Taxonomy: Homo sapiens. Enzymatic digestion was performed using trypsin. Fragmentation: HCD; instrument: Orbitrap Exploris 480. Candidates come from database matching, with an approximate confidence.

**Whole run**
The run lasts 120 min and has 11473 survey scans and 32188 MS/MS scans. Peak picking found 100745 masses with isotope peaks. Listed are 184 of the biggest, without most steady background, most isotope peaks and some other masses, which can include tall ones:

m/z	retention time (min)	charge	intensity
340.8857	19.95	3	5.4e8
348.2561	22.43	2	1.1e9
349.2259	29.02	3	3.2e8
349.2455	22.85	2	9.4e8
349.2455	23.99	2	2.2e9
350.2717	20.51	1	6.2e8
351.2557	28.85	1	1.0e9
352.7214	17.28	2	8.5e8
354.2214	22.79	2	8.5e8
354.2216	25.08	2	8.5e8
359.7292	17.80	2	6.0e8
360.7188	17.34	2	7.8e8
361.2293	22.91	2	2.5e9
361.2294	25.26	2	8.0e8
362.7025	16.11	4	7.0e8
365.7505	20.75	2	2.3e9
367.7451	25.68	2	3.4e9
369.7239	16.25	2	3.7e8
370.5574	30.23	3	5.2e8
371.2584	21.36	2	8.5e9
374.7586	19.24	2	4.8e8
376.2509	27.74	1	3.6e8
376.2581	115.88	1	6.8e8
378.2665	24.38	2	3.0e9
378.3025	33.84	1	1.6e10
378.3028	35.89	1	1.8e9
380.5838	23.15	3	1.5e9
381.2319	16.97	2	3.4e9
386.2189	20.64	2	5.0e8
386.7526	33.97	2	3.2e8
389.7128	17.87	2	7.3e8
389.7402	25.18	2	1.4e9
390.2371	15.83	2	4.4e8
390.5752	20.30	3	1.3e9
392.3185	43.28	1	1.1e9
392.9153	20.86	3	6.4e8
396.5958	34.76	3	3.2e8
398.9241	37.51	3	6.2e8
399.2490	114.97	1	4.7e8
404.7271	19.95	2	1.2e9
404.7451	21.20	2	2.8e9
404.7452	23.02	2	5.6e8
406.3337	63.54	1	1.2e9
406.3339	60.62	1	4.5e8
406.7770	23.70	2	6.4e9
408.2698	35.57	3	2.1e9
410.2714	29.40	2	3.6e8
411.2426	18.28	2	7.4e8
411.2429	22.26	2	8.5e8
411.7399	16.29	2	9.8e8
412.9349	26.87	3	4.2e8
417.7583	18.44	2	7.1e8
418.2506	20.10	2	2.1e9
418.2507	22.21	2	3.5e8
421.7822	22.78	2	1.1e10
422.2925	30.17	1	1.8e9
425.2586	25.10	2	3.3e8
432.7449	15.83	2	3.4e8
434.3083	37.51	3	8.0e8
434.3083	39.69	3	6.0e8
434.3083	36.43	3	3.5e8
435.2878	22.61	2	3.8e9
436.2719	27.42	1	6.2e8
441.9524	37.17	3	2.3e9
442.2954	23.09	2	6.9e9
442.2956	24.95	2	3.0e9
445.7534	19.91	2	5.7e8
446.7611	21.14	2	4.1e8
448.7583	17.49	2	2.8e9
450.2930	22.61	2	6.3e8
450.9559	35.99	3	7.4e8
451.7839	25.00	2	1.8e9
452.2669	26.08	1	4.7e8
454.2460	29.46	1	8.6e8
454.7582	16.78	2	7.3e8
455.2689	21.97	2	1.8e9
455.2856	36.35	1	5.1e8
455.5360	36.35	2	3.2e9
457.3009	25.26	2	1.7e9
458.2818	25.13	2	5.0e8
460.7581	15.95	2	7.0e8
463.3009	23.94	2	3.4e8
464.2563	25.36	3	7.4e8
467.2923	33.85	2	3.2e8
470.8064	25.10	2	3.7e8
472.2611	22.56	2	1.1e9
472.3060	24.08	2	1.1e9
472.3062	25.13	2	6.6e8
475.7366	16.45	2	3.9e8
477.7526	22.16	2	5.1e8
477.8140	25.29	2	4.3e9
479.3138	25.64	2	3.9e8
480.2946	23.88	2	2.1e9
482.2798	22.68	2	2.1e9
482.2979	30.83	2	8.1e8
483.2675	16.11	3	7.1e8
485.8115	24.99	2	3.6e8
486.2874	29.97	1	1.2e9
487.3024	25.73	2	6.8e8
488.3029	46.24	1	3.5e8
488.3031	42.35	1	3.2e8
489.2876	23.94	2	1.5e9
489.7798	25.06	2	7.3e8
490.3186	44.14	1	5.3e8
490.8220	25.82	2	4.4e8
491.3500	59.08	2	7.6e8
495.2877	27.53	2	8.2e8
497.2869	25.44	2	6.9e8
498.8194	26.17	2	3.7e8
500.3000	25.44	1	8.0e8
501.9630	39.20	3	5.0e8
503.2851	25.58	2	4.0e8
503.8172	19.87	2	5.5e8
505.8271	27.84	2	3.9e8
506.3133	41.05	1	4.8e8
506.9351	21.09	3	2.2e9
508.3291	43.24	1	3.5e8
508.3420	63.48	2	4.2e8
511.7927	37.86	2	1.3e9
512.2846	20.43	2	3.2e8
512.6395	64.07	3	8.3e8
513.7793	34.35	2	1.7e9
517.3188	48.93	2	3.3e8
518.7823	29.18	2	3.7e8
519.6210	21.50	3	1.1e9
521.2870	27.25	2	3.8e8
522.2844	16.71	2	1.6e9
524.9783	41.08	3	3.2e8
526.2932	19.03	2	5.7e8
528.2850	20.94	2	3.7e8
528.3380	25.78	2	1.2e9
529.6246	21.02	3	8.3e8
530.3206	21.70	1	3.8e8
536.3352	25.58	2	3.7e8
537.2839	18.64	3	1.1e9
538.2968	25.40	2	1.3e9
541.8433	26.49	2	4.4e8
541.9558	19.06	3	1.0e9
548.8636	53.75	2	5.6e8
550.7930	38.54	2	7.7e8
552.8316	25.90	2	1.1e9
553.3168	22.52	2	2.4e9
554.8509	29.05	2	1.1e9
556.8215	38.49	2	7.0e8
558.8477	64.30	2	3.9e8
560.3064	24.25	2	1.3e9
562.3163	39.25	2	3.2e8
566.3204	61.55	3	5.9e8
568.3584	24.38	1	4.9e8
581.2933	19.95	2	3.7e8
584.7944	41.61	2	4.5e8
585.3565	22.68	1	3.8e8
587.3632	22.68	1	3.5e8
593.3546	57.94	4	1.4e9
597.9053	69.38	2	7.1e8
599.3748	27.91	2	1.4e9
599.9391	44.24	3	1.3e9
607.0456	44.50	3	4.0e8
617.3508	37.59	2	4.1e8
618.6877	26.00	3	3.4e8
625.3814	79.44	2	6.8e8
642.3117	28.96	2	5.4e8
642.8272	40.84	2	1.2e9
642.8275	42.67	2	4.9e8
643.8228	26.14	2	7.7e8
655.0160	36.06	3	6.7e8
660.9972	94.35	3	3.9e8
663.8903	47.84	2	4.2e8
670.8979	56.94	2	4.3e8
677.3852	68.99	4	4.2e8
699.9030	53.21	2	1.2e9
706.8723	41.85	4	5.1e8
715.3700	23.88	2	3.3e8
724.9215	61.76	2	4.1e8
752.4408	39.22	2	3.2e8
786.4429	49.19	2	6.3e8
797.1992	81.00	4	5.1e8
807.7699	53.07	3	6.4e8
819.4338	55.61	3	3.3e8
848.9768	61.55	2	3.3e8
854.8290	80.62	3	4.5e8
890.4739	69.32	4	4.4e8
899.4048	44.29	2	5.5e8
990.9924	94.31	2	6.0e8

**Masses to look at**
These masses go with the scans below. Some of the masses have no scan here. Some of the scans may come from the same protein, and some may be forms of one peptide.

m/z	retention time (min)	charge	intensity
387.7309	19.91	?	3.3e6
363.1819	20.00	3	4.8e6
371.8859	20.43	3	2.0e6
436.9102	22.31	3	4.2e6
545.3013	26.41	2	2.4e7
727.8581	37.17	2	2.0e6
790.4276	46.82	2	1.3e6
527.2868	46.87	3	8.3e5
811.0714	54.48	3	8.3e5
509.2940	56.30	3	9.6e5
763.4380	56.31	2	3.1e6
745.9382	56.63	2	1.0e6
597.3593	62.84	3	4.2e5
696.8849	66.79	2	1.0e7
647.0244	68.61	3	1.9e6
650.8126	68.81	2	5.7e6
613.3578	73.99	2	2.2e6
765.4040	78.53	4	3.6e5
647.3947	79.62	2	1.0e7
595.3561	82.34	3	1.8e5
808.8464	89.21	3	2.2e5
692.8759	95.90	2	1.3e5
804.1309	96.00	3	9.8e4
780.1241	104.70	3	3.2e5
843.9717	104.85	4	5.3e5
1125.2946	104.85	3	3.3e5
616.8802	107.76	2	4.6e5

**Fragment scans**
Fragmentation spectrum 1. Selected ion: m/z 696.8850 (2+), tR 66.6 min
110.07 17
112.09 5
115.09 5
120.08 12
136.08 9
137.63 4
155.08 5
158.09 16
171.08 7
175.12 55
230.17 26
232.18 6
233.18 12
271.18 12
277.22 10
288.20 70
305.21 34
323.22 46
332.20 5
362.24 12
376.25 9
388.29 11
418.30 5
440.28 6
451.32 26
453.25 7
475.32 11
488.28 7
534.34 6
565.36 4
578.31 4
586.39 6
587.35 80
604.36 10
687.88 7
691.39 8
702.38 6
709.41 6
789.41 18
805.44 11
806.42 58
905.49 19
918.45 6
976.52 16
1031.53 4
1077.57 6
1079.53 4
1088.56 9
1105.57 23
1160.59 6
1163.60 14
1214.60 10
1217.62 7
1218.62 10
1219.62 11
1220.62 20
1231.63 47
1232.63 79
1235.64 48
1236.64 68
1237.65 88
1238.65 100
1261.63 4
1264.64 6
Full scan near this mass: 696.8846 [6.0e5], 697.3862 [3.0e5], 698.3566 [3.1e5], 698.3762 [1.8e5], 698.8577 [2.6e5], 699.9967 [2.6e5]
Ranked matches: {"[TMTpro]-GLESDVAELR": 0.99}
Source protein: Lamin-B2 (LMNB2, Q03252)
Assignments: 112.09 (imm(R-NH3)) | 158.09 (y1-NH3) | 175.12 (y1) | 271.18 (y2-NH3) | 288.20 (y2) | 305.21 (whole tag) | 362.24 (b1) | 475.32 (b2) | 488.28 (y4) | 587.35 (y5) | 604.36 (b3) | 687.88 (precursor-H2O++) | 691.39 (b4) | 702.38 (y6) | 789.41 (y7) | 806.42 (b5) | 905.49 (b6) | 918.45 (y8) | 976.52 (b7) | 1031.53 (y9) | 1077.57 (a8) | 1105.57 (b8)

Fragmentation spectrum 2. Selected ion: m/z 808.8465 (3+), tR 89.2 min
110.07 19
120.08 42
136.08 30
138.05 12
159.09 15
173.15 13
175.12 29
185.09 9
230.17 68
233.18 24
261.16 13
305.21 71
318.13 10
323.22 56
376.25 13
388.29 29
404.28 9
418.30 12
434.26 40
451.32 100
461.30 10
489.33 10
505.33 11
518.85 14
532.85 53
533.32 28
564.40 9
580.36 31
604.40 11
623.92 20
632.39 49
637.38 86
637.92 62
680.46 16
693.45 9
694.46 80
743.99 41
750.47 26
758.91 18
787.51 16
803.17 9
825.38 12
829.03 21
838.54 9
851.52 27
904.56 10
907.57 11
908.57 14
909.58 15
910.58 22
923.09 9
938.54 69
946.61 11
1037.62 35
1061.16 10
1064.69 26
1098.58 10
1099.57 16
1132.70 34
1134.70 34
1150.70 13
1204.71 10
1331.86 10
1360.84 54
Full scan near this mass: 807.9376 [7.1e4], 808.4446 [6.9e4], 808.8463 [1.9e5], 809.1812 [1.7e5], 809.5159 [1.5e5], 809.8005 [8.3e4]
Ranked matches: {"[TMTpro]-EVVK[TMTpro]PLLVSTLGEK[TMTpro]": 0.99}
Source protein: Isoform B of Methyl-CpG-binding protein 2 (MECP2, P51608-2) (or a close relative)
Assignments: 305.21 (whole tag) | 434.26 (b1) | 451.32 (y1) | 505.33 (a2) | 532.85 (b4++) | 533.32 (b2) | 580.36 (y2) | 604.40 (a3) | 632.39 (b3) | 637.38 (y3) | 637.92 (b6++) | 694.46 (b7++) | 743.99 (b8++) | 750.47 (y4) | 787.51 (b9++) | 803.17 (precursor-NH3+++) | 829.03 (b10-H2O++) | 851.52 (y5) | 923.09 (b12++) | 938.54 (y6) | 946.61 (y12++) | 1037.62 (y7) | 1064.69 (b4) | 1132.70 (y8-H2O) | 1150.70 (y8) | 1360.84 (y10)

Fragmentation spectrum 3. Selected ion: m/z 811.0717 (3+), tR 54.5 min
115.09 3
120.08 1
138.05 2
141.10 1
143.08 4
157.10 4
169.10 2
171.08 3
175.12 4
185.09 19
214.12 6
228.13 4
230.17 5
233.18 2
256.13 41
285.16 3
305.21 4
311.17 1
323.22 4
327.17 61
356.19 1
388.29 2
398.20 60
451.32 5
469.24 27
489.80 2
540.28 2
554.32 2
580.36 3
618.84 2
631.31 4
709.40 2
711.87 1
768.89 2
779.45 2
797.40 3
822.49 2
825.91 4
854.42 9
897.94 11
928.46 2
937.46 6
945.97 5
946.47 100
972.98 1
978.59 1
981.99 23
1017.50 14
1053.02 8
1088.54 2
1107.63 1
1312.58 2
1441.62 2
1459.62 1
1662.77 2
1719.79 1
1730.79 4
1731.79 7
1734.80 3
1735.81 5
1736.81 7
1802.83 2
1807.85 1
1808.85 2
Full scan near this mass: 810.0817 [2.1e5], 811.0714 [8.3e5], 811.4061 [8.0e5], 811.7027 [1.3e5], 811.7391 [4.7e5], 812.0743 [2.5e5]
Ranked matches: {"[Acetyl]-AAAAAAAPSGGGGGGEEERLEEK[TMTpro]": 0.99}
Source protein: Isoform B of Methyl-CpG-binding protein 2 (MECP2, P51608-2)
Assignments: 115.09 (int(AA-CO)) | 141.10 (int(AP-CO)) | 143.08 (int(AA)) | 157.10 (a2) | 169.10 (int(AP)) | 185.09 (b2) | 214.12 (int(AAA)) | 228.13 (a3) | 256.13 (b3) | 285.16 (int(AAAA)) | 305.21 (whole tag) | 311.17 (int(AAAP)) | 327.17 (b4) | 398.20 (b5) | 451.32 (y1) | 469.24 (b6) | 489.80 (y5++) | 540.28 (b7) | 554.32 (y6++) | 580.36 (y2) | 618.84 (y7++) | 709.40 (y3) | 711.87 (y9++) | 768.89 (y11++) | 797.40 (y12++) | 822.49 (y4) | 825.91 (y13++) | 854.42 (y14++) | 897.94 (y15++) | 937.46 (y16-H2O++) | 946.47 (y16++) | 972.98 (y17-H2O++) | 978.59 (y5) | 981.99 (y17++) | 1017.50 (y18++) | 1053.02 (y19++) | 1088.54 (y20++) | 1107.63 (y6)

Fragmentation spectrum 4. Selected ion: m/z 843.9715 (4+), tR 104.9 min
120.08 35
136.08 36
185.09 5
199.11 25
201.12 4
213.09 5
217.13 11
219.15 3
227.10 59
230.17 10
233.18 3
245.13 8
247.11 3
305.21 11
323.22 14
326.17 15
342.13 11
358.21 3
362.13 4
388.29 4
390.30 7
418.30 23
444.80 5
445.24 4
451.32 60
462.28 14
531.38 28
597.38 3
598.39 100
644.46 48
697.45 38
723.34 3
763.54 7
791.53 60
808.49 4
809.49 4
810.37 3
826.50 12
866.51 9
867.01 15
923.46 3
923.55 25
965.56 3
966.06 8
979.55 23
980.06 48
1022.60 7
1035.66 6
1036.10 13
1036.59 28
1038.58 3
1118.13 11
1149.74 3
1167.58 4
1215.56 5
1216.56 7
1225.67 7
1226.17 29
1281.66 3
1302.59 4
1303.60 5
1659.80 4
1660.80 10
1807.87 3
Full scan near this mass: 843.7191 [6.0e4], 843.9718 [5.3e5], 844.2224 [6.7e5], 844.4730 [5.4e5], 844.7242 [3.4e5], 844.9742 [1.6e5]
Ranked matches: {"[TMTpro]-LLLFPFLSPQRDPEIYTDPEVFK[TMTpro]": 0.99}
Source protein: Prostacyclin synthase (PTGIS, Q16647)
Assignments: 120.08 (imm(F)) | 136.08 (imm(Y)) | 185.09 (int(SP)) | 199.11 (int(PE-CO)) | 201.12 (int(LS)) | 213.09 (int(DP)) | 217.13 (int(FP-CO)) | 227.10 (int(PE)) | 245.13 (int(FP)) | 305.21 (whole tag) | 326.17 (int(PEV)) | 342.13 (int(DPE)) | 358.21 (int(LFP)) | 390.30 (a1) | 418.30 (b1) | 445.24 (int(PFLS)) | 451.32 (y1) | 462.28 (y5++) | 531.38 (b2) | 598.39 (y2) | 644.46 (b3) | 697.45 (y3) | 723.34 (int(PQRDPE)) | 763.54 (a4) | 791.53 (b4) | 808.49 (y4-H2O) | 826.50 (y4) | 866.51 (b12++) | 867.01 (b12++ 13C) | 923.55 (y5) | 979.55 (b14++) | 980.06 (b14++ 13C) | 1035.66 (b6) | 1036.10 (b15++) | 1036.59 (b15++ 13C) | 1038.58 (y6) | 1225.67 (b18++)

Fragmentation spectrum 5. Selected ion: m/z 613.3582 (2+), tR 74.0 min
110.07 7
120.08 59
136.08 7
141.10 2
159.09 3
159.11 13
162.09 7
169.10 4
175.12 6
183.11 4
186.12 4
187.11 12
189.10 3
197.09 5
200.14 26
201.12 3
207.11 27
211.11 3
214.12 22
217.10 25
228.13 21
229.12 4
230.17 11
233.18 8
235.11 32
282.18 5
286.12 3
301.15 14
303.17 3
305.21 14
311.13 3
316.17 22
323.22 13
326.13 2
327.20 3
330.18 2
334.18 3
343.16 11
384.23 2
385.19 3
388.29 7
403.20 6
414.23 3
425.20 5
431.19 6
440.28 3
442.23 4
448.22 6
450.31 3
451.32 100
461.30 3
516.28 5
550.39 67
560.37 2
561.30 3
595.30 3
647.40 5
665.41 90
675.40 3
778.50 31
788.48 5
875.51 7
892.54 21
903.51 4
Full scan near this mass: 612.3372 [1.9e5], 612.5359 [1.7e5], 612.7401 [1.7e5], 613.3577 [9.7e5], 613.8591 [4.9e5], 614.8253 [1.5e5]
Ranked matches: {"FSVNLDVK[TMTpro]": 0.99}
Source protein: Alpha-crystallin B chain (CRYAB, P02511)
Assignments: 120.08 (imm(F)) | 159.11 (int(SV-CO)) | 169.10 (int(SV-H2O)) | 186.12 (int(VN-CO)) | 187.11 (int(SV)) | 200.14 (int(NL-CO)) | 201.12 (int(LD-CO)) | 207.11 (a2) | 214.12 (int(VN)) | 217.10 (b2-H2O) | 228.13 (int(NL)) | 229.12 (int(LD)) | 235.11 (b2) | 301.15 (int(SVN)) | 305.21 (whole tag) | 316.17 (b3-H2O) | 327.20 (int(VNL)) | 334.18 (b3) | 343.16 (int(NLD)) | 414.23 (int(SVNL)) | 431.19 (b4-NH3) | 442.23 (int(VNLD)) | 448.22 (b4) | 451.32 (y1) | 550.39 (y2) | 561.30 (b5) | 647.40 (y3-H2O) | 665.41 (y3) | 778.50 (y4) | 875.51 (y5-NH3) | 892.54 (y5)

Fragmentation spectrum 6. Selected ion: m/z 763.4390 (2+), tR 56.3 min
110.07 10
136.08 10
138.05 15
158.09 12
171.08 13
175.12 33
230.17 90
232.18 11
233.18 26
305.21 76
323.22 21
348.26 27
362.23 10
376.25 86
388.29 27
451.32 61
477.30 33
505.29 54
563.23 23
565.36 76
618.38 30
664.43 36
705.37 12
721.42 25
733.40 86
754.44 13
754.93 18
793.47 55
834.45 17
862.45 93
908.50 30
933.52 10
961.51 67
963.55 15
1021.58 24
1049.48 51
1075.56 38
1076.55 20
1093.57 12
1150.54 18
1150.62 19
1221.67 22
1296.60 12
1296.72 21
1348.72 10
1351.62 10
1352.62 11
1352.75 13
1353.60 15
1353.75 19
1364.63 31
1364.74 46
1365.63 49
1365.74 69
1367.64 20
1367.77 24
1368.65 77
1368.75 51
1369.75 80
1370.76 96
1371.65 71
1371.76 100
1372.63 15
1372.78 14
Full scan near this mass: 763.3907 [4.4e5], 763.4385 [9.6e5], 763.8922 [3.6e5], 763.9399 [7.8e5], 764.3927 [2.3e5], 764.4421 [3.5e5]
Ranked matches: {"[TMTpro]-AELDEVNK[TMTpro]": 0.99}
Source protein: Lamin-B2 (LMNB2, Q03252)
Assignments: 305.21 (whole tag) | 348.26 (a1) | 376.25 (b1) | 451.32 (y1) | 477.30 (a2) | 505.29 (b2) | 565.36 (y2) | 618.38 (b3) | 664.43 (y3) | 733.40 (b4) | 754.44 (precursor-H2O++) | 754.93 (precursor-NH3++) | 793.47 (y4) | 834.45 (a5) | 862.45 (b5) | 908.50 (y5) | 933.52 (a6) | 961.51 (b6) | 1021.58 (y6) | 1075.56 (b7) | 1150.62 (y7)

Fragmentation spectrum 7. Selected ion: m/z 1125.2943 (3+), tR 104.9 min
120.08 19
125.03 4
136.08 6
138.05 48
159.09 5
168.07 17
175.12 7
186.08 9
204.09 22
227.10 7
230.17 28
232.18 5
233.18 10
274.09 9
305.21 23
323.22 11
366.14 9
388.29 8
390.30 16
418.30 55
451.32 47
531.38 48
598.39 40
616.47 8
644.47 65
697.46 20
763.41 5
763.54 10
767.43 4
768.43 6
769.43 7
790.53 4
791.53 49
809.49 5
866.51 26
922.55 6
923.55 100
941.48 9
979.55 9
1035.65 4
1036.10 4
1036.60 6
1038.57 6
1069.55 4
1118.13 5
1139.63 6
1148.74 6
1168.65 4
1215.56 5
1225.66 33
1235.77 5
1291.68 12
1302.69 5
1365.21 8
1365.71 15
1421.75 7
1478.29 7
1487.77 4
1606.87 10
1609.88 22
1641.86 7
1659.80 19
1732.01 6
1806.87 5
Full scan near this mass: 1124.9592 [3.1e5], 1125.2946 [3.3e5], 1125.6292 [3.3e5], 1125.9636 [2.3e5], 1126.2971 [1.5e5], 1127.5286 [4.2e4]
Ranked matches: {"[TMTpro]-LLLFPFLSPQRDPEIYTDPEVFK[TMTpro] picked at isotope +1": 0.99}
Source protein: Prostacyclin synthase (PTGIS, Q16647)
Assignments: 120.08 (imm(F)) | 136.08 (imm(Y)) | 227.10 (int(PE)) | 305.21 (whole tag) | 390.30 (a1) | 418.30 (b1) | 451.32 (y1) | 531.38 (b2) | 598.39 (y2) | 616.47 (a3) | 644.47 (b3) | 697.46 (y3) | 763.54 (a4) | 791.53 (b4) | 866.51 (b12++) | 923.55 (y5) | 979.55 (b14++) | 1035.65 (b6) | 1036.10 (b15++) | 1036.60 (b15++ 13C) | 1038.57 (y6) | 1069.55 (y15++) | 1139.63 (y7) | 1148.74 (b7) | 1225.66 (b18++) | 1235.77 (b8) | 1291.68 (y19++) | 1302.69 (y8) | 1365.21 (y20++) | 1365.71 (y20++ 13C) | 1421.75 (y21++) | 1478.29 (y22++) | 1641.86 (y11) | 1732.01 (b12)

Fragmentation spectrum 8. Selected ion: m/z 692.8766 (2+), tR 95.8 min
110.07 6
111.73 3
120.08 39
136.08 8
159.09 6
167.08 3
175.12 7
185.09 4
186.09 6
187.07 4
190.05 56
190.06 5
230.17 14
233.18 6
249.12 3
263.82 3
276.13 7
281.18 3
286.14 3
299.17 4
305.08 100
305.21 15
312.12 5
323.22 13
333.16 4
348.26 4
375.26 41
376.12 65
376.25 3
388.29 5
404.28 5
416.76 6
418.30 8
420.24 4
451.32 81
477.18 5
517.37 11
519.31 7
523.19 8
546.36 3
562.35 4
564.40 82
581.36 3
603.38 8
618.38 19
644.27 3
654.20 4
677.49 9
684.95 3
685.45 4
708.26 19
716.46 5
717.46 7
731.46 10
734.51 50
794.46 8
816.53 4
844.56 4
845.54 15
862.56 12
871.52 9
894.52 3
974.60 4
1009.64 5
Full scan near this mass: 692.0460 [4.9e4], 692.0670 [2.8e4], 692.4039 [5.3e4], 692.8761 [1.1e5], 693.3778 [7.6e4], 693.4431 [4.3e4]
Ranked matches: {"[Acetyl]-M[Oxidation]DAFQGILK[TMTpro]": 0.99}
Source protein: Calcium homeostasis modulator protein 5 (CALHM5, Q8N5C1)
Assignments: 120.08 (imm(F)) | 186.09 (int(QG)) | 187.07 (int(DA)) | 190.05 (b1) | 276.13 (int(FQ)) | 299.17 (int(QGI)) | 305.08 (b2) | 305.21 (whole tag) | 312.12 (b3-CH4SO) | 333.16 (int(FQG)) | 376.12 (b3) | 451.32 (y1) | 523.19 (b4) | 564.40 (y2) | 644.27 (b6-CH4SO) | 677.49 (y3) | 708.26 (b6) | 734.51 (y4) | 845.54 (y5-NH3) | 862.56 (y5) | 1009.64 (y6)

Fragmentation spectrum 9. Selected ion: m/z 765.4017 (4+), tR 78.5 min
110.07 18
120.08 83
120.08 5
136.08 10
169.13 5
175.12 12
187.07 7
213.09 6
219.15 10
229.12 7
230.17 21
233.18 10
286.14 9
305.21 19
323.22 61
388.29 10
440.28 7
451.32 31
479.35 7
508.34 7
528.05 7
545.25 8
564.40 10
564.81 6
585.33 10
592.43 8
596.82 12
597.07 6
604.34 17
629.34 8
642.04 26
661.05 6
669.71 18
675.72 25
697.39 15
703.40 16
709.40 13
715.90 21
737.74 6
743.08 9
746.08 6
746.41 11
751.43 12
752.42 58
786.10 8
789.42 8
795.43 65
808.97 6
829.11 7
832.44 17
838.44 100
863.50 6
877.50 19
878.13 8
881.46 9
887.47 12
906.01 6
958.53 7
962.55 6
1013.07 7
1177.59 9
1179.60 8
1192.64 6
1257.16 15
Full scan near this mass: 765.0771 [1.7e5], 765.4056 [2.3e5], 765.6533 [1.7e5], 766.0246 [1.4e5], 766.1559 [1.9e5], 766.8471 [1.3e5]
Ranked matches: no peptide assigned

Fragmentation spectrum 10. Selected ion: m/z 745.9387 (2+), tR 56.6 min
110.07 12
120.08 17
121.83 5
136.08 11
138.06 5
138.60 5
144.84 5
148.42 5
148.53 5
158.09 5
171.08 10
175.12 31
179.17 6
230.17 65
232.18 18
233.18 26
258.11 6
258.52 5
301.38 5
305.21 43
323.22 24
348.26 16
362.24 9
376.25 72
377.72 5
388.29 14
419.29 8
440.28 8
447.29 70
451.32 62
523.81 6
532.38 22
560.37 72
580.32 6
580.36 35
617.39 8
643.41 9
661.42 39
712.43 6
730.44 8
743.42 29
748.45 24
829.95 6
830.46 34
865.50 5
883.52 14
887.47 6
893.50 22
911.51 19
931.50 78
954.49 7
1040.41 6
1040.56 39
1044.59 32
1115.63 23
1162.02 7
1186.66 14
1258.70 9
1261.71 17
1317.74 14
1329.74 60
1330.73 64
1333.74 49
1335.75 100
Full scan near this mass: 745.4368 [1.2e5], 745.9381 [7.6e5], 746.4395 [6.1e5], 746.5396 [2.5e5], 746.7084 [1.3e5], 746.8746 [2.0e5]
Ranked matches: {"[TMTpro]-AAITSYEK[TMTpro]": 0.99}
Source protein: High affinity immunoglobulin epsilon receptor subunit gamma (FCER1G, P30273)
Assignments: 136.08 (imm(Y)) | 305.21 (whole tag) | 348.26 (a1) | 376.25 (b1) | 419.29 (a2) | 447.29 (b2) | 451.32 (y1) | 532.38 (a3) | 560.37 (b3) | 580.36 (y2) | 643.41 (b4-H2O) | 661.42 (b4) | 730.44 (b5-H2O) | 743.42 (y3) | 748.45 (b5) | 830.46 (y4) | 883.52 (a6) | 893.50 (b6-H2O) | 911.51 (b6) | 931.50 (y5) | 1040.56 (b7) | 1044.59 (y6) | 1115.63 (y7)

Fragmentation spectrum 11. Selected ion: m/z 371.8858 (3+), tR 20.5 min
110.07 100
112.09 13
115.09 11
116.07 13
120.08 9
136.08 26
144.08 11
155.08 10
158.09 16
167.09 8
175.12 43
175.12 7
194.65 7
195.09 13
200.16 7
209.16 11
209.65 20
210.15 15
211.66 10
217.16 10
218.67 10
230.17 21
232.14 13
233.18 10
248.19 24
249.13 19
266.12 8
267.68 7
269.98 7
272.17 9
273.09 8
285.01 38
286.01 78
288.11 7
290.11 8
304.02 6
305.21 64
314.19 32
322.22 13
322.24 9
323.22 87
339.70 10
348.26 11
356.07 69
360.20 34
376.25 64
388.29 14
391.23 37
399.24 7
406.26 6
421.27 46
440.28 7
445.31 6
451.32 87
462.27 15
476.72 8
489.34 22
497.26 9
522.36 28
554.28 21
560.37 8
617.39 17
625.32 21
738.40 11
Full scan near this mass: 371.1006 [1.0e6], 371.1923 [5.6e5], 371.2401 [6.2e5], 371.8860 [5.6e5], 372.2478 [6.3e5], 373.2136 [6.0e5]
Ranked matches: {"[TMTpro]-ALAGHQGR": 0.99}
Source protein: Isoform 3 of Microtubule-actin cross-linking factor 1, isoforms 1/2/3/4/5 (MACF1, Q9UPN3-3) (or a close relative)
Assignments: 110.07 (imm(H)) | 112.09 (imm(R-NH3)) | 158.09 (y1-NH3) | 175.12 (y1) | 232.14 (y2) | 249.13 (y4++) | 266.12 (int(AGH)) | 305.21 (whole tag) | 348.26 (a1) | 360.20 (y3) | 376.25 (b1) | 489.34 (b2) | 497.26 (y4) | 554.28 (y5) | 560.37 (b3) | 617.39 (b4) | 625.32 (y6) | 738.40 (y7)

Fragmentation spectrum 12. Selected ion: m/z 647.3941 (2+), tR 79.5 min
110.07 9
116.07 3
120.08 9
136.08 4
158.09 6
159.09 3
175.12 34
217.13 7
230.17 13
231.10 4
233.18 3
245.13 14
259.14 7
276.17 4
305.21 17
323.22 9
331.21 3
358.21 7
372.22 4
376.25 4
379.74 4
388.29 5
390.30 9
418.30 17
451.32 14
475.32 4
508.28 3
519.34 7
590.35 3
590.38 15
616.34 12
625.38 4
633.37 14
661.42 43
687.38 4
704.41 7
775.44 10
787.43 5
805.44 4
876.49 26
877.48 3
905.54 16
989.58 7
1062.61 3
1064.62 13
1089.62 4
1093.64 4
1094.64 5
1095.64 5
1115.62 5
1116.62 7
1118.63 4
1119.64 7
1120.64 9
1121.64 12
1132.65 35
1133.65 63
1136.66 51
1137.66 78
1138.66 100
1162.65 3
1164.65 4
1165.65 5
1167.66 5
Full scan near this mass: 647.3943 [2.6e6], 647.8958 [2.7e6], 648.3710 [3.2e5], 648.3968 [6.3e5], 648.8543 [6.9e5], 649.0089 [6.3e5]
Ranked matches: {"[TMTpro]-LTAAPFITR": 0.99}
Source protein: Prostacyclin synthase (PTGIS, Q16647)
Assignments: 120.08 (imm(F)) | 158.09 (y1-NH3) | 175.12 (y1) | 259.14 (y2-NH3) | 276.17 (y2) | 305.21 (whole tag) | 358.21 (int(PFI)) | 372.22 (y3-NH3) | 390.30 (a1) | 418.30 (b1) | 519.34 (b2) | 590.38 (b3) | 616.34 (y5-NH3) | 633.37 (y5) | 661.42 (b4) | 687.38 (y6-NH3) | 704.41 (y6) | 775.44 (y7) | 876.49 (y8) | 905.54 (b6)

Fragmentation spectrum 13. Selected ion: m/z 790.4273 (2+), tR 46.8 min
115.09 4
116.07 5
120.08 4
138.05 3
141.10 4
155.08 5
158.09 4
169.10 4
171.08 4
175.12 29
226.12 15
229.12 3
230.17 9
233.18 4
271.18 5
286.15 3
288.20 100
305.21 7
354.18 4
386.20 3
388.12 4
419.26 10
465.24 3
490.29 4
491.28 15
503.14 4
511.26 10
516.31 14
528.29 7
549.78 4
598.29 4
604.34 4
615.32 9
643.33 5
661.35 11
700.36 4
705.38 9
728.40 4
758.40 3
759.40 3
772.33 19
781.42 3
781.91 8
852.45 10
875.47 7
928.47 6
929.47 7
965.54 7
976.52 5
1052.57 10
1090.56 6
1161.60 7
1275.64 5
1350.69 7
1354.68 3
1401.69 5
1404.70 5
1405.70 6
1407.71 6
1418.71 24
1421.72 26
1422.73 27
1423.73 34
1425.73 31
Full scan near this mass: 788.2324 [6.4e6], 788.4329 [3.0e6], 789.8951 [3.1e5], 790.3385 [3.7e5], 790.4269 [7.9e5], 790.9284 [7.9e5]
Ranked matches: {"[TMTpro]-NANTFISPQQR": 0.99}
Source protein: Matrix Gla protein (MGP, P08493)
Assignments: 120.08 (imm(F)) | 158.09 (y1-NH3) | 175.12 (y1) | 286.15 (y2-NH3) | 305.21 (whole tag) | 354.18 (int(PQQ)) | 419.26 (b1) | 490.29 (b2) | 511.26 (y4-NH3) | 528.29 (y4) | 598.29 (y5-NH3) | 604.34 (b3) | 615.32 (y5) | 705.38 (b4) | 728.40 (y6) | 781.42 (precursor-H2O++) | 781.91 (precursor-NH3++) | 852.45 (b5) | 875.47 (y7) | 965.54 (b6) | 976.52 (y8) | 1052.57 (b7) | 1090.56 (y9) | 1161.60 (y10)

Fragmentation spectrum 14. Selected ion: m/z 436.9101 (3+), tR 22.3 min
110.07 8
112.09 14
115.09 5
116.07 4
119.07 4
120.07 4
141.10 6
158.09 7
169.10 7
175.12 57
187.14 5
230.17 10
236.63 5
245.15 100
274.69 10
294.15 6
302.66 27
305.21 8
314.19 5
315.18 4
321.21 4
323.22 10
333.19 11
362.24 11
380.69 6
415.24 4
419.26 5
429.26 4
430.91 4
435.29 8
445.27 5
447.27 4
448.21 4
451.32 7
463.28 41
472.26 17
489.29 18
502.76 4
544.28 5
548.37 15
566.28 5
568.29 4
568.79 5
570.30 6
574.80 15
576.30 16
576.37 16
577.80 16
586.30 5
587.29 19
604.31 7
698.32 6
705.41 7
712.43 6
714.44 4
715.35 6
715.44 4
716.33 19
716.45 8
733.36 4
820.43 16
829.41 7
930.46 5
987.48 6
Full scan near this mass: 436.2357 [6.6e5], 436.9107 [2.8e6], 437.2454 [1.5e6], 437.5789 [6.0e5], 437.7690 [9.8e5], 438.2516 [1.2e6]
Ranked matches: {"[TMTpro]-GTLQ[Deamidated]DGTRR": 0.99}
Source protein: All-trans-retinol dehydrogenase [NAD(+)] ADH1B (ADH1B, P00325) (or a close relative)
Assignments: 112.09 (imm(R-NH3)) | 158.09 (y1-NH3) | 175.12 (y1) | 236.63 (y4-NH3++) | 245.15 (y4++) | 294.15 (y5-NH3++) | 302.66 (y5++) | 305.21 (whole tag) | 314.19 (y2-NH3) | 315.18 (int(GTR)) | 362.24 (b1) | 415.24 (y3-NH3) | 430.91 (precursor-H2O+++) | 435.29 (a2) | 445.27 (b2-H2O) | 463.28 (b2) | 472.26 (y4-NH3) | 489.29 (y4) | 548.37 (a3) | 576.37 (b3) | 586.30 (y5-H2O) | 587.29 (y5-NH3) | 604.31 (y5) | 705.41 (b4) | 715.35 (y6-H2O) | 716.33 (y6-NH3) | 733.36 (y6) | 820.43 (b5) | 829.41 (y7-NH3) | 930.46 (y8-NH3)

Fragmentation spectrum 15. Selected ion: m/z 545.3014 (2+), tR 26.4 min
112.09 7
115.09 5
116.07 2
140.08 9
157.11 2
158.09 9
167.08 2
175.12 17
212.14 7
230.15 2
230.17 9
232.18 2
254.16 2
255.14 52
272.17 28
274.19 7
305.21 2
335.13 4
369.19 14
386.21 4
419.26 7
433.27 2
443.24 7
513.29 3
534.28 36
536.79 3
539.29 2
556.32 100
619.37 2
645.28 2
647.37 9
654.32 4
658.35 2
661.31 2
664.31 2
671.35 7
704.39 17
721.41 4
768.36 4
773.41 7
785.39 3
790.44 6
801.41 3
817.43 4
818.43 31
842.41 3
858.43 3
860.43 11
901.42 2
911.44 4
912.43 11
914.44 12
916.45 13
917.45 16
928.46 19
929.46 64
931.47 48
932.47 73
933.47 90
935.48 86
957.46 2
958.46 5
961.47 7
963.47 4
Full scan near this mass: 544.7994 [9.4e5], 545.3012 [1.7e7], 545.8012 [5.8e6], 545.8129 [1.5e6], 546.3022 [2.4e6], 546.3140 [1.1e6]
Ranked matches: {"[TMTpro]-NDLGNPR": 0.99}
Source protein: All-trans-retinol dehydrogenase [NAD(+)] ADH1B (ADH1B, P00325) (or a close relative)
Assignments: 112.09 (imm(R-NH3)) | 157.11 (y1-H2O) | 158.09 (y1-NH3) | 175.12 (y1) | 254.16 (y2-H2O) | 255.14 (y2-NH3) | 272.17 (y2) | 305.21 (whole tag) | 369.19 (y3-NH3) | 386.21 (y3) | 419.26 (b1) | 443.24 (y4) | 534.28 (b2) | 536.79 (precursor-NH3++) | 539.29 (y5-NH3) | 556.32 (y5) | 619.37 (a3) | 647.37 (b3) | 654.32 (y6-NH3) | 671.35 (y6) | 704.39 (b4) | 790.44 (a5) | 801.41 (b5-NH3) | 818.43 (b5)

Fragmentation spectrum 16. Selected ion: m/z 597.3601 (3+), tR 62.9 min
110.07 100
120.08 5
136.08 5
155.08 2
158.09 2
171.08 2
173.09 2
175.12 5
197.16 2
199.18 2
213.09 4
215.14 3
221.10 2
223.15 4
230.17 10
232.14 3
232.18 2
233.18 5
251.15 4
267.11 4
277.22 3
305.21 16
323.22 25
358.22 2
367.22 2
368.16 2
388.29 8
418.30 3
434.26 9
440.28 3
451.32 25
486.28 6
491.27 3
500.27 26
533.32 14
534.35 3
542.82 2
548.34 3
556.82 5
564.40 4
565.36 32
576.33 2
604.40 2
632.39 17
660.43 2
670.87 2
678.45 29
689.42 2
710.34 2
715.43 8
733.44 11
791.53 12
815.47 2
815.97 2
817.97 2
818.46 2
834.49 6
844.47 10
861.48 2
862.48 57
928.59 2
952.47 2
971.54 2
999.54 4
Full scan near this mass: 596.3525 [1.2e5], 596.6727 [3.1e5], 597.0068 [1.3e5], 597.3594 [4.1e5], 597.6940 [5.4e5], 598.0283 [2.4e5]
Ranked matches: {"[TMTpro]-EVVTEHLINK[TMTpro]": 0.99}
Source protein: Cullin-3 (CUL3, Q13618)
Assignments: 110.07 (imm(H)) | 223.15 (int(HL-CO)) | 251.15 (int(HL)) | 267.11 (int(EH)) | 305.21 (whole tag) | 368.16 (int(TEH)) | 434.26 (b1) | 451.32 (y1) | 491.27 (b6-H2O++) | 500.27 (b6++) | 533.32 (b2) | 548.34 (y2-NH3) | 556.82 (b7++) | 565.36 (y2) | 604.40 (a3) | 632.39 (b3) | 678.45 (y3) | 715.43 (b4-H2O) | 733.44 (b4) | 791.53 (y4) | 834.49 (a5) | 844.47 (b5-H2O) | 862.48 (b5) | 928.59 (y5) | 971.54 (a6) | 999.54 (b6)

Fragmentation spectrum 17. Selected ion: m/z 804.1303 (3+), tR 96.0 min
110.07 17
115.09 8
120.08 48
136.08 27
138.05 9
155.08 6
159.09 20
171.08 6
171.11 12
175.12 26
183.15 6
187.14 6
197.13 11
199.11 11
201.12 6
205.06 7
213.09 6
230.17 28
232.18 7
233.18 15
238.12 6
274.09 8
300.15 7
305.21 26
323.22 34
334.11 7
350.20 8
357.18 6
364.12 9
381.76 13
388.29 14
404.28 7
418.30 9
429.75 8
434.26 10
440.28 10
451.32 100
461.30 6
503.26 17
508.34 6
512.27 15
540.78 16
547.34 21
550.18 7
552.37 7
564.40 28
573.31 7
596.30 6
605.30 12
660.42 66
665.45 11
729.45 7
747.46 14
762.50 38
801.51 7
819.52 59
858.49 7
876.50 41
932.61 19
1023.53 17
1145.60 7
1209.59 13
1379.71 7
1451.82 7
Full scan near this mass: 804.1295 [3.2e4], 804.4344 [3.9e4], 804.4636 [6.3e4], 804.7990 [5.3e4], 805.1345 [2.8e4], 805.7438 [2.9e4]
Ranked matches: {"[TMTpro]-EIISEM[Oxidation]GELGVLGPTIK[TMTpro]": 0.99}
Source protein: Glutaryl-CoA dehydrogenase, mitochondrial (GCDH, Q92947)
Assignments: 155.08 (int(GP)) | 171.11 (int(LG)) | 199.11 (int(PT)) | 201.12 (int(IS)) | 205.06 (int(M[Oxidation]G)) | 300.15 (int(GEL)) | 305.21 (whole tag) | 334.11 (int(EM[Oxidation]G)) | 357.18 (int(GELG)) | 364.12 (int(SEM[Oxidation])) | 381.76 (y4++) | 434.26 (b1) | 451.32 (y1) | 547.34 (b2) | 564.40 (y2) | 660.42 (b3) | 665.45 (y3) | 729.45 (b4-H2O) | 747.46 (b4) | 762.50 (y4) | 801.51 (y5-H2O) | 819.52 (y5) | 858.49 (b5-H2O) | 876.50 (b5) | 932.61 (y6) | 1023.53 (b6) | 1145.60 (b8-CH4SO) | 1209.59 (b8) | 1379.71 (b10)

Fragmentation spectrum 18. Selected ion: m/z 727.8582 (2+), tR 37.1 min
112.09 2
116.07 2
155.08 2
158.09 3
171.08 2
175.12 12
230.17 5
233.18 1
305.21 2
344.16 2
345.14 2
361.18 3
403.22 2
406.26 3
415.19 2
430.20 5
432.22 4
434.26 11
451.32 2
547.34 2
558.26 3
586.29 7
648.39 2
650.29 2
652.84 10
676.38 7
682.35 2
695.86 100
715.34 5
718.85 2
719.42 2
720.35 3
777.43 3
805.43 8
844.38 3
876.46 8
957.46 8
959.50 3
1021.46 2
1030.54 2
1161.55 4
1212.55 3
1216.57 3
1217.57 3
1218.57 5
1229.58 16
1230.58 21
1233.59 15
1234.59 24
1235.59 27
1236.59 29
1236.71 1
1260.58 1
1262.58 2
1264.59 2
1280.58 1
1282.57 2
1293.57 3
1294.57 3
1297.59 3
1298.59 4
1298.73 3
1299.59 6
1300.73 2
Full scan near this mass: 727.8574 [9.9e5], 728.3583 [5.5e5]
Ranked matches: {"[TMTpro]-ELEEAM[Oxidation]AGER": 0.99}
Source protein: Lamin-B2 (LMNB2, Q03252)
Assignments: 112.09 (imm(R-NH3)) | 158.09 (y1-NH3) | 175.12 (y1) | 305.21 (whole tag) | 344.16 (y3-NH3) | 361.18 (y3) | 406.26 (a1) | 415.19 (y4-NH3) | 432.22 (y4) | 434.26 (b1) | 547.34 (b2) | 586.29 (y6-CH4SO) | 648.39 (a3) | 650.29 (y6) | 676.38 (b3) | 695.86 (precursor-CH4SO++) | 715.34 (y7-CH4SO) | 718.85 (precursor-H2O++) | 777.43 (a4) | 805.43 (b4) | 844.38 (y8-CH4SO) | 876.46 (b5) | 957.46 (y9-CH4SO) | 959.50 (b6-CH4SO) | 1021.46 (y9) | 1030.54 (b7-CH4SO) | 1262.58 (b9-H2O)

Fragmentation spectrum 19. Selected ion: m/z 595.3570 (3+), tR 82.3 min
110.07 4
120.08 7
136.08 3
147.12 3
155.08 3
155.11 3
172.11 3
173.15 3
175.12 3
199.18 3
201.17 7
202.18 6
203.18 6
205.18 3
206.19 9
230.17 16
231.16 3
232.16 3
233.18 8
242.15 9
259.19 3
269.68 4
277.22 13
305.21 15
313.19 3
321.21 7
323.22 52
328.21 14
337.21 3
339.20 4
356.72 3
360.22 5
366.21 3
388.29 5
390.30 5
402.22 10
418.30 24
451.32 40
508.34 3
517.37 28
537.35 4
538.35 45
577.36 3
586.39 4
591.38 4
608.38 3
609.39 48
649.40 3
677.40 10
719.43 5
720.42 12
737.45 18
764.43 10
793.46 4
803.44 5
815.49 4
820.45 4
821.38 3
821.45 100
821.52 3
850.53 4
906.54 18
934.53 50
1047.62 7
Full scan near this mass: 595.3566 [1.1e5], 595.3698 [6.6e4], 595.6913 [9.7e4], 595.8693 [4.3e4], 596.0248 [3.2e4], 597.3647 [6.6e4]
Ranked matches: {"[TMTpro]-LVC[Carbamidomethyl]SGLLQASK[TMTpro]": 0.99}
Source protein: Prenylcysteine oxidase 1 (PCYOX1, Q9UHG3)
Assignments: 242.15 (int(LQ)) | 269.68 (y2++) | 305.21 (whole tag) | 313.19 (int(LQA)) | 360.22 (y4-H2O++) | 390.30 (a1) | 418.30 (b1) | 451.32 (y1) | 517.37 (b2) | 538.35 (y2) | 591.38 (y3-H2O) | 609.39 (y3) | 649.40 (a3) | 677.40 (b3) | 719.43 (y4-H2O) | 720.42 (y4-NH3) | 737.45 (y4) | 764.43 (b4) | 793.46 (a5) | 803.44 (b5-H2O) | 821.45 (b5) | 850.53 (y5) | 906.54 (a6) | 934.53 (b6) | 1047.62 (b7)

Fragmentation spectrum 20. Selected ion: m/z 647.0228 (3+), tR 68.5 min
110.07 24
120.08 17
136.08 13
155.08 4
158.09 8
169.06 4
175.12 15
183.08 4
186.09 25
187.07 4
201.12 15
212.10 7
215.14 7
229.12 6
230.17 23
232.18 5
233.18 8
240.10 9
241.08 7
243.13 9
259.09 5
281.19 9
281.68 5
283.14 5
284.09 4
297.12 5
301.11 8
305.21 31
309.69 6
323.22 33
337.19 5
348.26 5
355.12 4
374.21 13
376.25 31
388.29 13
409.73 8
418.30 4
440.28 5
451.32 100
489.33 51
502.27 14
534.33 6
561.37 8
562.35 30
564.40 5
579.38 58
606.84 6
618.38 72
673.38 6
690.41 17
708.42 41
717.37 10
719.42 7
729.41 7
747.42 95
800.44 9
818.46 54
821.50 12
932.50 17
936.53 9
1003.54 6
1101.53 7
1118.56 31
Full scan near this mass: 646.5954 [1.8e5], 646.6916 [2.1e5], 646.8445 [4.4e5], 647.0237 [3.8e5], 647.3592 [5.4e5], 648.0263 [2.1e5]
Ranked matches: {"[TMTpro]-ALEEANADLEQK[TMTpro]": 0.99}
Source protein: Keratin, type I cytoskeletal 27 (KRT27, Q7Z3Y8) (or a close relative), a common contaminant
Assignments: 158.09 (int(AN-CO)) | 186.09 (int(AN)) | 187.07 (int(AD)) | 201.12 (int(DL-CO)) | 215.14 (int(LE-CO)) | 229.12 (int(DL)) | 241.08 (int(EE-H2O)) | 243.13 (int(LE)) | 259.09 (int(EE)) | 281.68 (y2-NH3++) | 301.11 (int(NAD)) | 305.21 (whole tag) | 348.26 (a1) | 376.25 (b1) | 451.32 (y1) | 489.33 (b2) | 561.37 (y2-H2O) | 562.35 (y2-NH3) | 579.38 (y2) | 618.38 (b3) | 690.41 (y3-H2O) | 708.42 (y3) | 719.42 (a4) | 729.41 (b4-H2O) | 747.42 (b4) | 800.44 (b5-H2O) | 818.46 (b5) | 821.50 (y4) | 932.50 (b6) | 936.53 (y5) | 1003.54 (b7) | 1101.53 (b8-NH3) | 1118.56 (b8)

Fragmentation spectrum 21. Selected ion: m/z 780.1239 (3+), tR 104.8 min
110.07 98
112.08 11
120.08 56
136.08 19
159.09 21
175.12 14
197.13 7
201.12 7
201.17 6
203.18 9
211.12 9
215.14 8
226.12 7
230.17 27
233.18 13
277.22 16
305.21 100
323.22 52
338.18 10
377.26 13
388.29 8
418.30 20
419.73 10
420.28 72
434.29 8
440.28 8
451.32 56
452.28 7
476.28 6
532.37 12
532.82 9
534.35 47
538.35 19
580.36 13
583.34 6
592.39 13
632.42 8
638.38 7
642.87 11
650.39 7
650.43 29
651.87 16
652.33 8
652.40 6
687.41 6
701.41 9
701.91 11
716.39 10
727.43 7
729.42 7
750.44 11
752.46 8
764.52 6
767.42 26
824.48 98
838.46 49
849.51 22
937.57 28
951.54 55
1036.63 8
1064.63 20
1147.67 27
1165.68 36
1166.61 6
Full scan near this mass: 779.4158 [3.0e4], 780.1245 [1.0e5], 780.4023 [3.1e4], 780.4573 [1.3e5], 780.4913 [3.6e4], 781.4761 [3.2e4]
Ranked matches: {"[TMTpro]-FSLDALITHVLPFEK[TMTpro]": 0.99}
Source protein: All-trans-retinol dehydrogenase [NAD(+)] ADH1B (ADH1B, P00325) (or a close relative)
Assignments: 110.07 (imm(H)) | 120.08 (imm(F)) | 197.13 (int(IT-H2O)) | 201.12 (int(SL)) | 215.14 (int(IT)) | 305.21 (whole tag) | 338.18 (int(THV)) | 434.29 (y1-NH3) | 451.32 (y1) | 452.28 (b1) | 580.36 (y2) | 642.87 (b9-H2O++) | 651.87 (b9++) | 652.40 (b3) | 701.41 (b10++) | 701.91 (b10++ 13C) | 727.43 (y3) | 767.42 (b4) | 824.48 (y4) | 838.46 (b5) | 937.57 (y5) | 951.54 (b6) | 1036.63 (y6) | 1064.63 (b7) | 1147.67 (b8-H2O) | 1165.68 (b8)

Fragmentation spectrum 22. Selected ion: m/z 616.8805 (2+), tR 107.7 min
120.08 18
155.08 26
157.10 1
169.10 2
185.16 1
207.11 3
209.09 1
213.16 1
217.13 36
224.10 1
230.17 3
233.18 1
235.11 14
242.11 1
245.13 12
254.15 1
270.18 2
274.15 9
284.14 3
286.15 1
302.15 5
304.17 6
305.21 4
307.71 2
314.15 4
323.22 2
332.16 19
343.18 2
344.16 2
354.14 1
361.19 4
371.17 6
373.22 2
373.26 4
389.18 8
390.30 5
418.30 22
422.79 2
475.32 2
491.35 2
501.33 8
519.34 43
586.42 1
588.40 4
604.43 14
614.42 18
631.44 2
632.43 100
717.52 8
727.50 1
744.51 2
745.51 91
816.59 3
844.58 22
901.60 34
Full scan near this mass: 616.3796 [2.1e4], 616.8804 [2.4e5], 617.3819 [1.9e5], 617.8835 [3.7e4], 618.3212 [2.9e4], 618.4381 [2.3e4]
Ranked matches: no reliable match

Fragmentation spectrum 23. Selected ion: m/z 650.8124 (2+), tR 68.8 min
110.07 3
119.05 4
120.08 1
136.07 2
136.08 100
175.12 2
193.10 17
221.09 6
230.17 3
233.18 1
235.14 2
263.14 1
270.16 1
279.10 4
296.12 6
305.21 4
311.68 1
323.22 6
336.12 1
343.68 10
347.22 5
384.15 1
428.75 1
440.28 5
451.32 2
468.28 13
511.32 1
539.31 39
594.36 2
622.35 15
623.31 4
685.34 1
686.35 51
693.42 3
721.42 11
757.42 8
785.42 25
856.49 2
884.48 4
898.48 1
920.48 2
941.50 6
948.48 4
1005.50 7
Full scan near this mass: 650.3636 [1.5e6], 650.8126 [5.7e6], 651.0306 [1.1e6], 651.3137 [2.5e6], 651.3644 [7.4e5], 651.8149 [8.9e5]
Ranked matches: {"[TMTpro]-YAM[Oxidation]VYGYN": 0.99}
Source protein: Matrix Gla protein (MGP, P08493)
Assignments: 136.08 (imm(Y)) | 193.10 (int(YG-CO)) | 221.09 (int(YG)) | 235.14 (int(VY-CO)) | 263.14 (int(VY)) | 279.10 (y2-NH3) | 296.12 (y2) | 305.21 (whole tag) | 336.12 (y3-NH3) | 384.15 (int(YGY)) | 440.28 (a1) | 468.28 (b1) | 511.32 (a2) | 539.31 (b2) | 622.35 (b3-CH4SO) | 686.35 (b3) | 721.42 (b4-CH4SO) | 757.42 (a4) | 785.42 (b4) | 884.48 (b5-CH4SO) | 920.48 (a5) | 941.50 (b6-CH4SO) | 948.48 (b5) | 1005.50 (b6)

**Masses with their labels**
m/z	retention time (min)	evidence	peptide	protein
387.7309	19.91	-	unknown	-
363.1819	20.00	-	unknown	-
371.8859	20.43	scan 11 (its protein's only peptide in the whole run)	[TMTpro]-ALAGHQGR	MACF1 (or a close relative) (rests on one peptide)
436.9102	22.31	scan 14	[TMTpro]-GTLQ[Deamidated]DGTRR	ADH1B (or a close relative)
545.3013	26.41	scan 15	[TMTpro]-NDLGNPR	ADH1B (or a close relative)
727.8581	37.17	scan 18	[TMTpro]-ELEEAM[Oxidation]AGER	LMNB2
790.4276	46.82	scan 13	[TMTpro]-NANTFISPQQR	MGP
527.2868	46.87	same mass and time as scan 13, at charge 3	[TMTpro]-NANTFISPQQR	MGP
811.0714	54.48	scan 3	[Acetyl]-AAAAAAAPSGGGGGGEEERLEEK[TMTpro]	MECP2
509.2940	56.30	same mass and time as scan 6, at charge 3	[TMTpro]-AELDEVNK[TMTpro]	LMNB2
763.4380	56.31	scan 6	[TMTpro]-AELDEVNK[TMTpro]	LMNB2
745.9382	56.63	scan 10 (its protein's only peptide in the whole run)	[TMTpro]-AAITSYEK[TMTpro]	FCER1G (rests on one peptide)
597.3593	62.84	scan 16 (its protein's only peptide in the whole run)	[TMTpro]-EVVTEHLINK[TMTpro]	CUL3 (rests on one peptide)
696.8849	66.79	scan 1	[TMTpro]-GLESDVAELR	LMNB2
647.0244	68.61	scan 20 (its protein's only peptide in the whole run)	[TMTpro]-ALEEANADLEQK[TMTpro]	KRT27 (or a close relative), a contaminant (rests on one peptide)
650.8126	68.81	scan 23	[TMTpro]-YAM[Oxidation]VYGYN	MGP
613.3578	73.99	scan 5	FSVNLDVK[TMTpro]	CRYAB
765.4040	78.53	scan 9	unknown	-
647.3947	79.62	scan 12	[TMTpro]-LTAAPFITR	PTGIS
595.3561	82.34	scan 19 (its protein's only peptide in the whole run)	[TMTpro]-LVC[Carbamidomethyl]SGLLQASK[TMTpro]	PCYOX1 (rests on one peptide)
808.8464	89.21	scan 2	[TMTpro]-EVVK[TMTpro]PLLVSTLGEK[TMTpro]	MECP2 (or a close relative)
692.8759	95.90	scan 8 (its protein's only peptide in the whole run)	[Acetyl]-M[Oxidation]DAFQGILK[TMTpro]	CALHM5 (rests on one peptide)
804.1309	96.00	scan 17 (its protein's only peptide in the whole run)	[TMTpro]-EIISEM[Oxidation]GELGVLGPTIK[TMTpro]	GCDH (rests on one peptide)
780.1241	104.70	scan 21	[TMTpro]-FSLDALITHVLPFEK[TMTpro]	ADH1B (or a close relative)
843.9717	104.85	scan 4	[TMTpro]-LLLFPFLSPQRDPEIYTDPEVFK[TMTpro]	PTGIS
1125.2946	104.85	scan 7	[TMTpro]-LLLFPFLSPQRDPEIYTDPEVFK[TMTpro] picked at isotope +1	PTGIS
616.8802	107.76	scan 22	unknown	-

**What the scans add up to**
- Scans 1, 6 and 18: 3 peptides of Lamin-B2 (LMNB2, Q03252). These scans cover residues 126-133, 172-181 and 337-346 of its 620 residues.
- Scans 2 and 3: 2 peptides of Isoform B of Methyl-CpG-binding protein 2 (MECP2, P51608-2). These scans cover residues 2-24 and 330-343 of its 498 residues. 1 of the peptides could also come from a close relative.
- Scans 4, 7 and 12: 2 peptides of Prostacyclin synthase (PTGIS, Q16647). These scans cover residues 351-359 and 383-405 of its 500 residues.
- Scans 13 and 23: 2 peptides of Matrix Gla protein (MGP, P08493). These scans cover residues 39-49 and 82-89 of its 103 residues.
- Scans 14, 15 and 21: 3 peptides of All-trans-retinol dehydrogenase [NAD(+)] ADH1B (ADH1B, P00325). These scans cover residues 115-130 and 341-355 of its 375 residues. Each could also come from a close relative.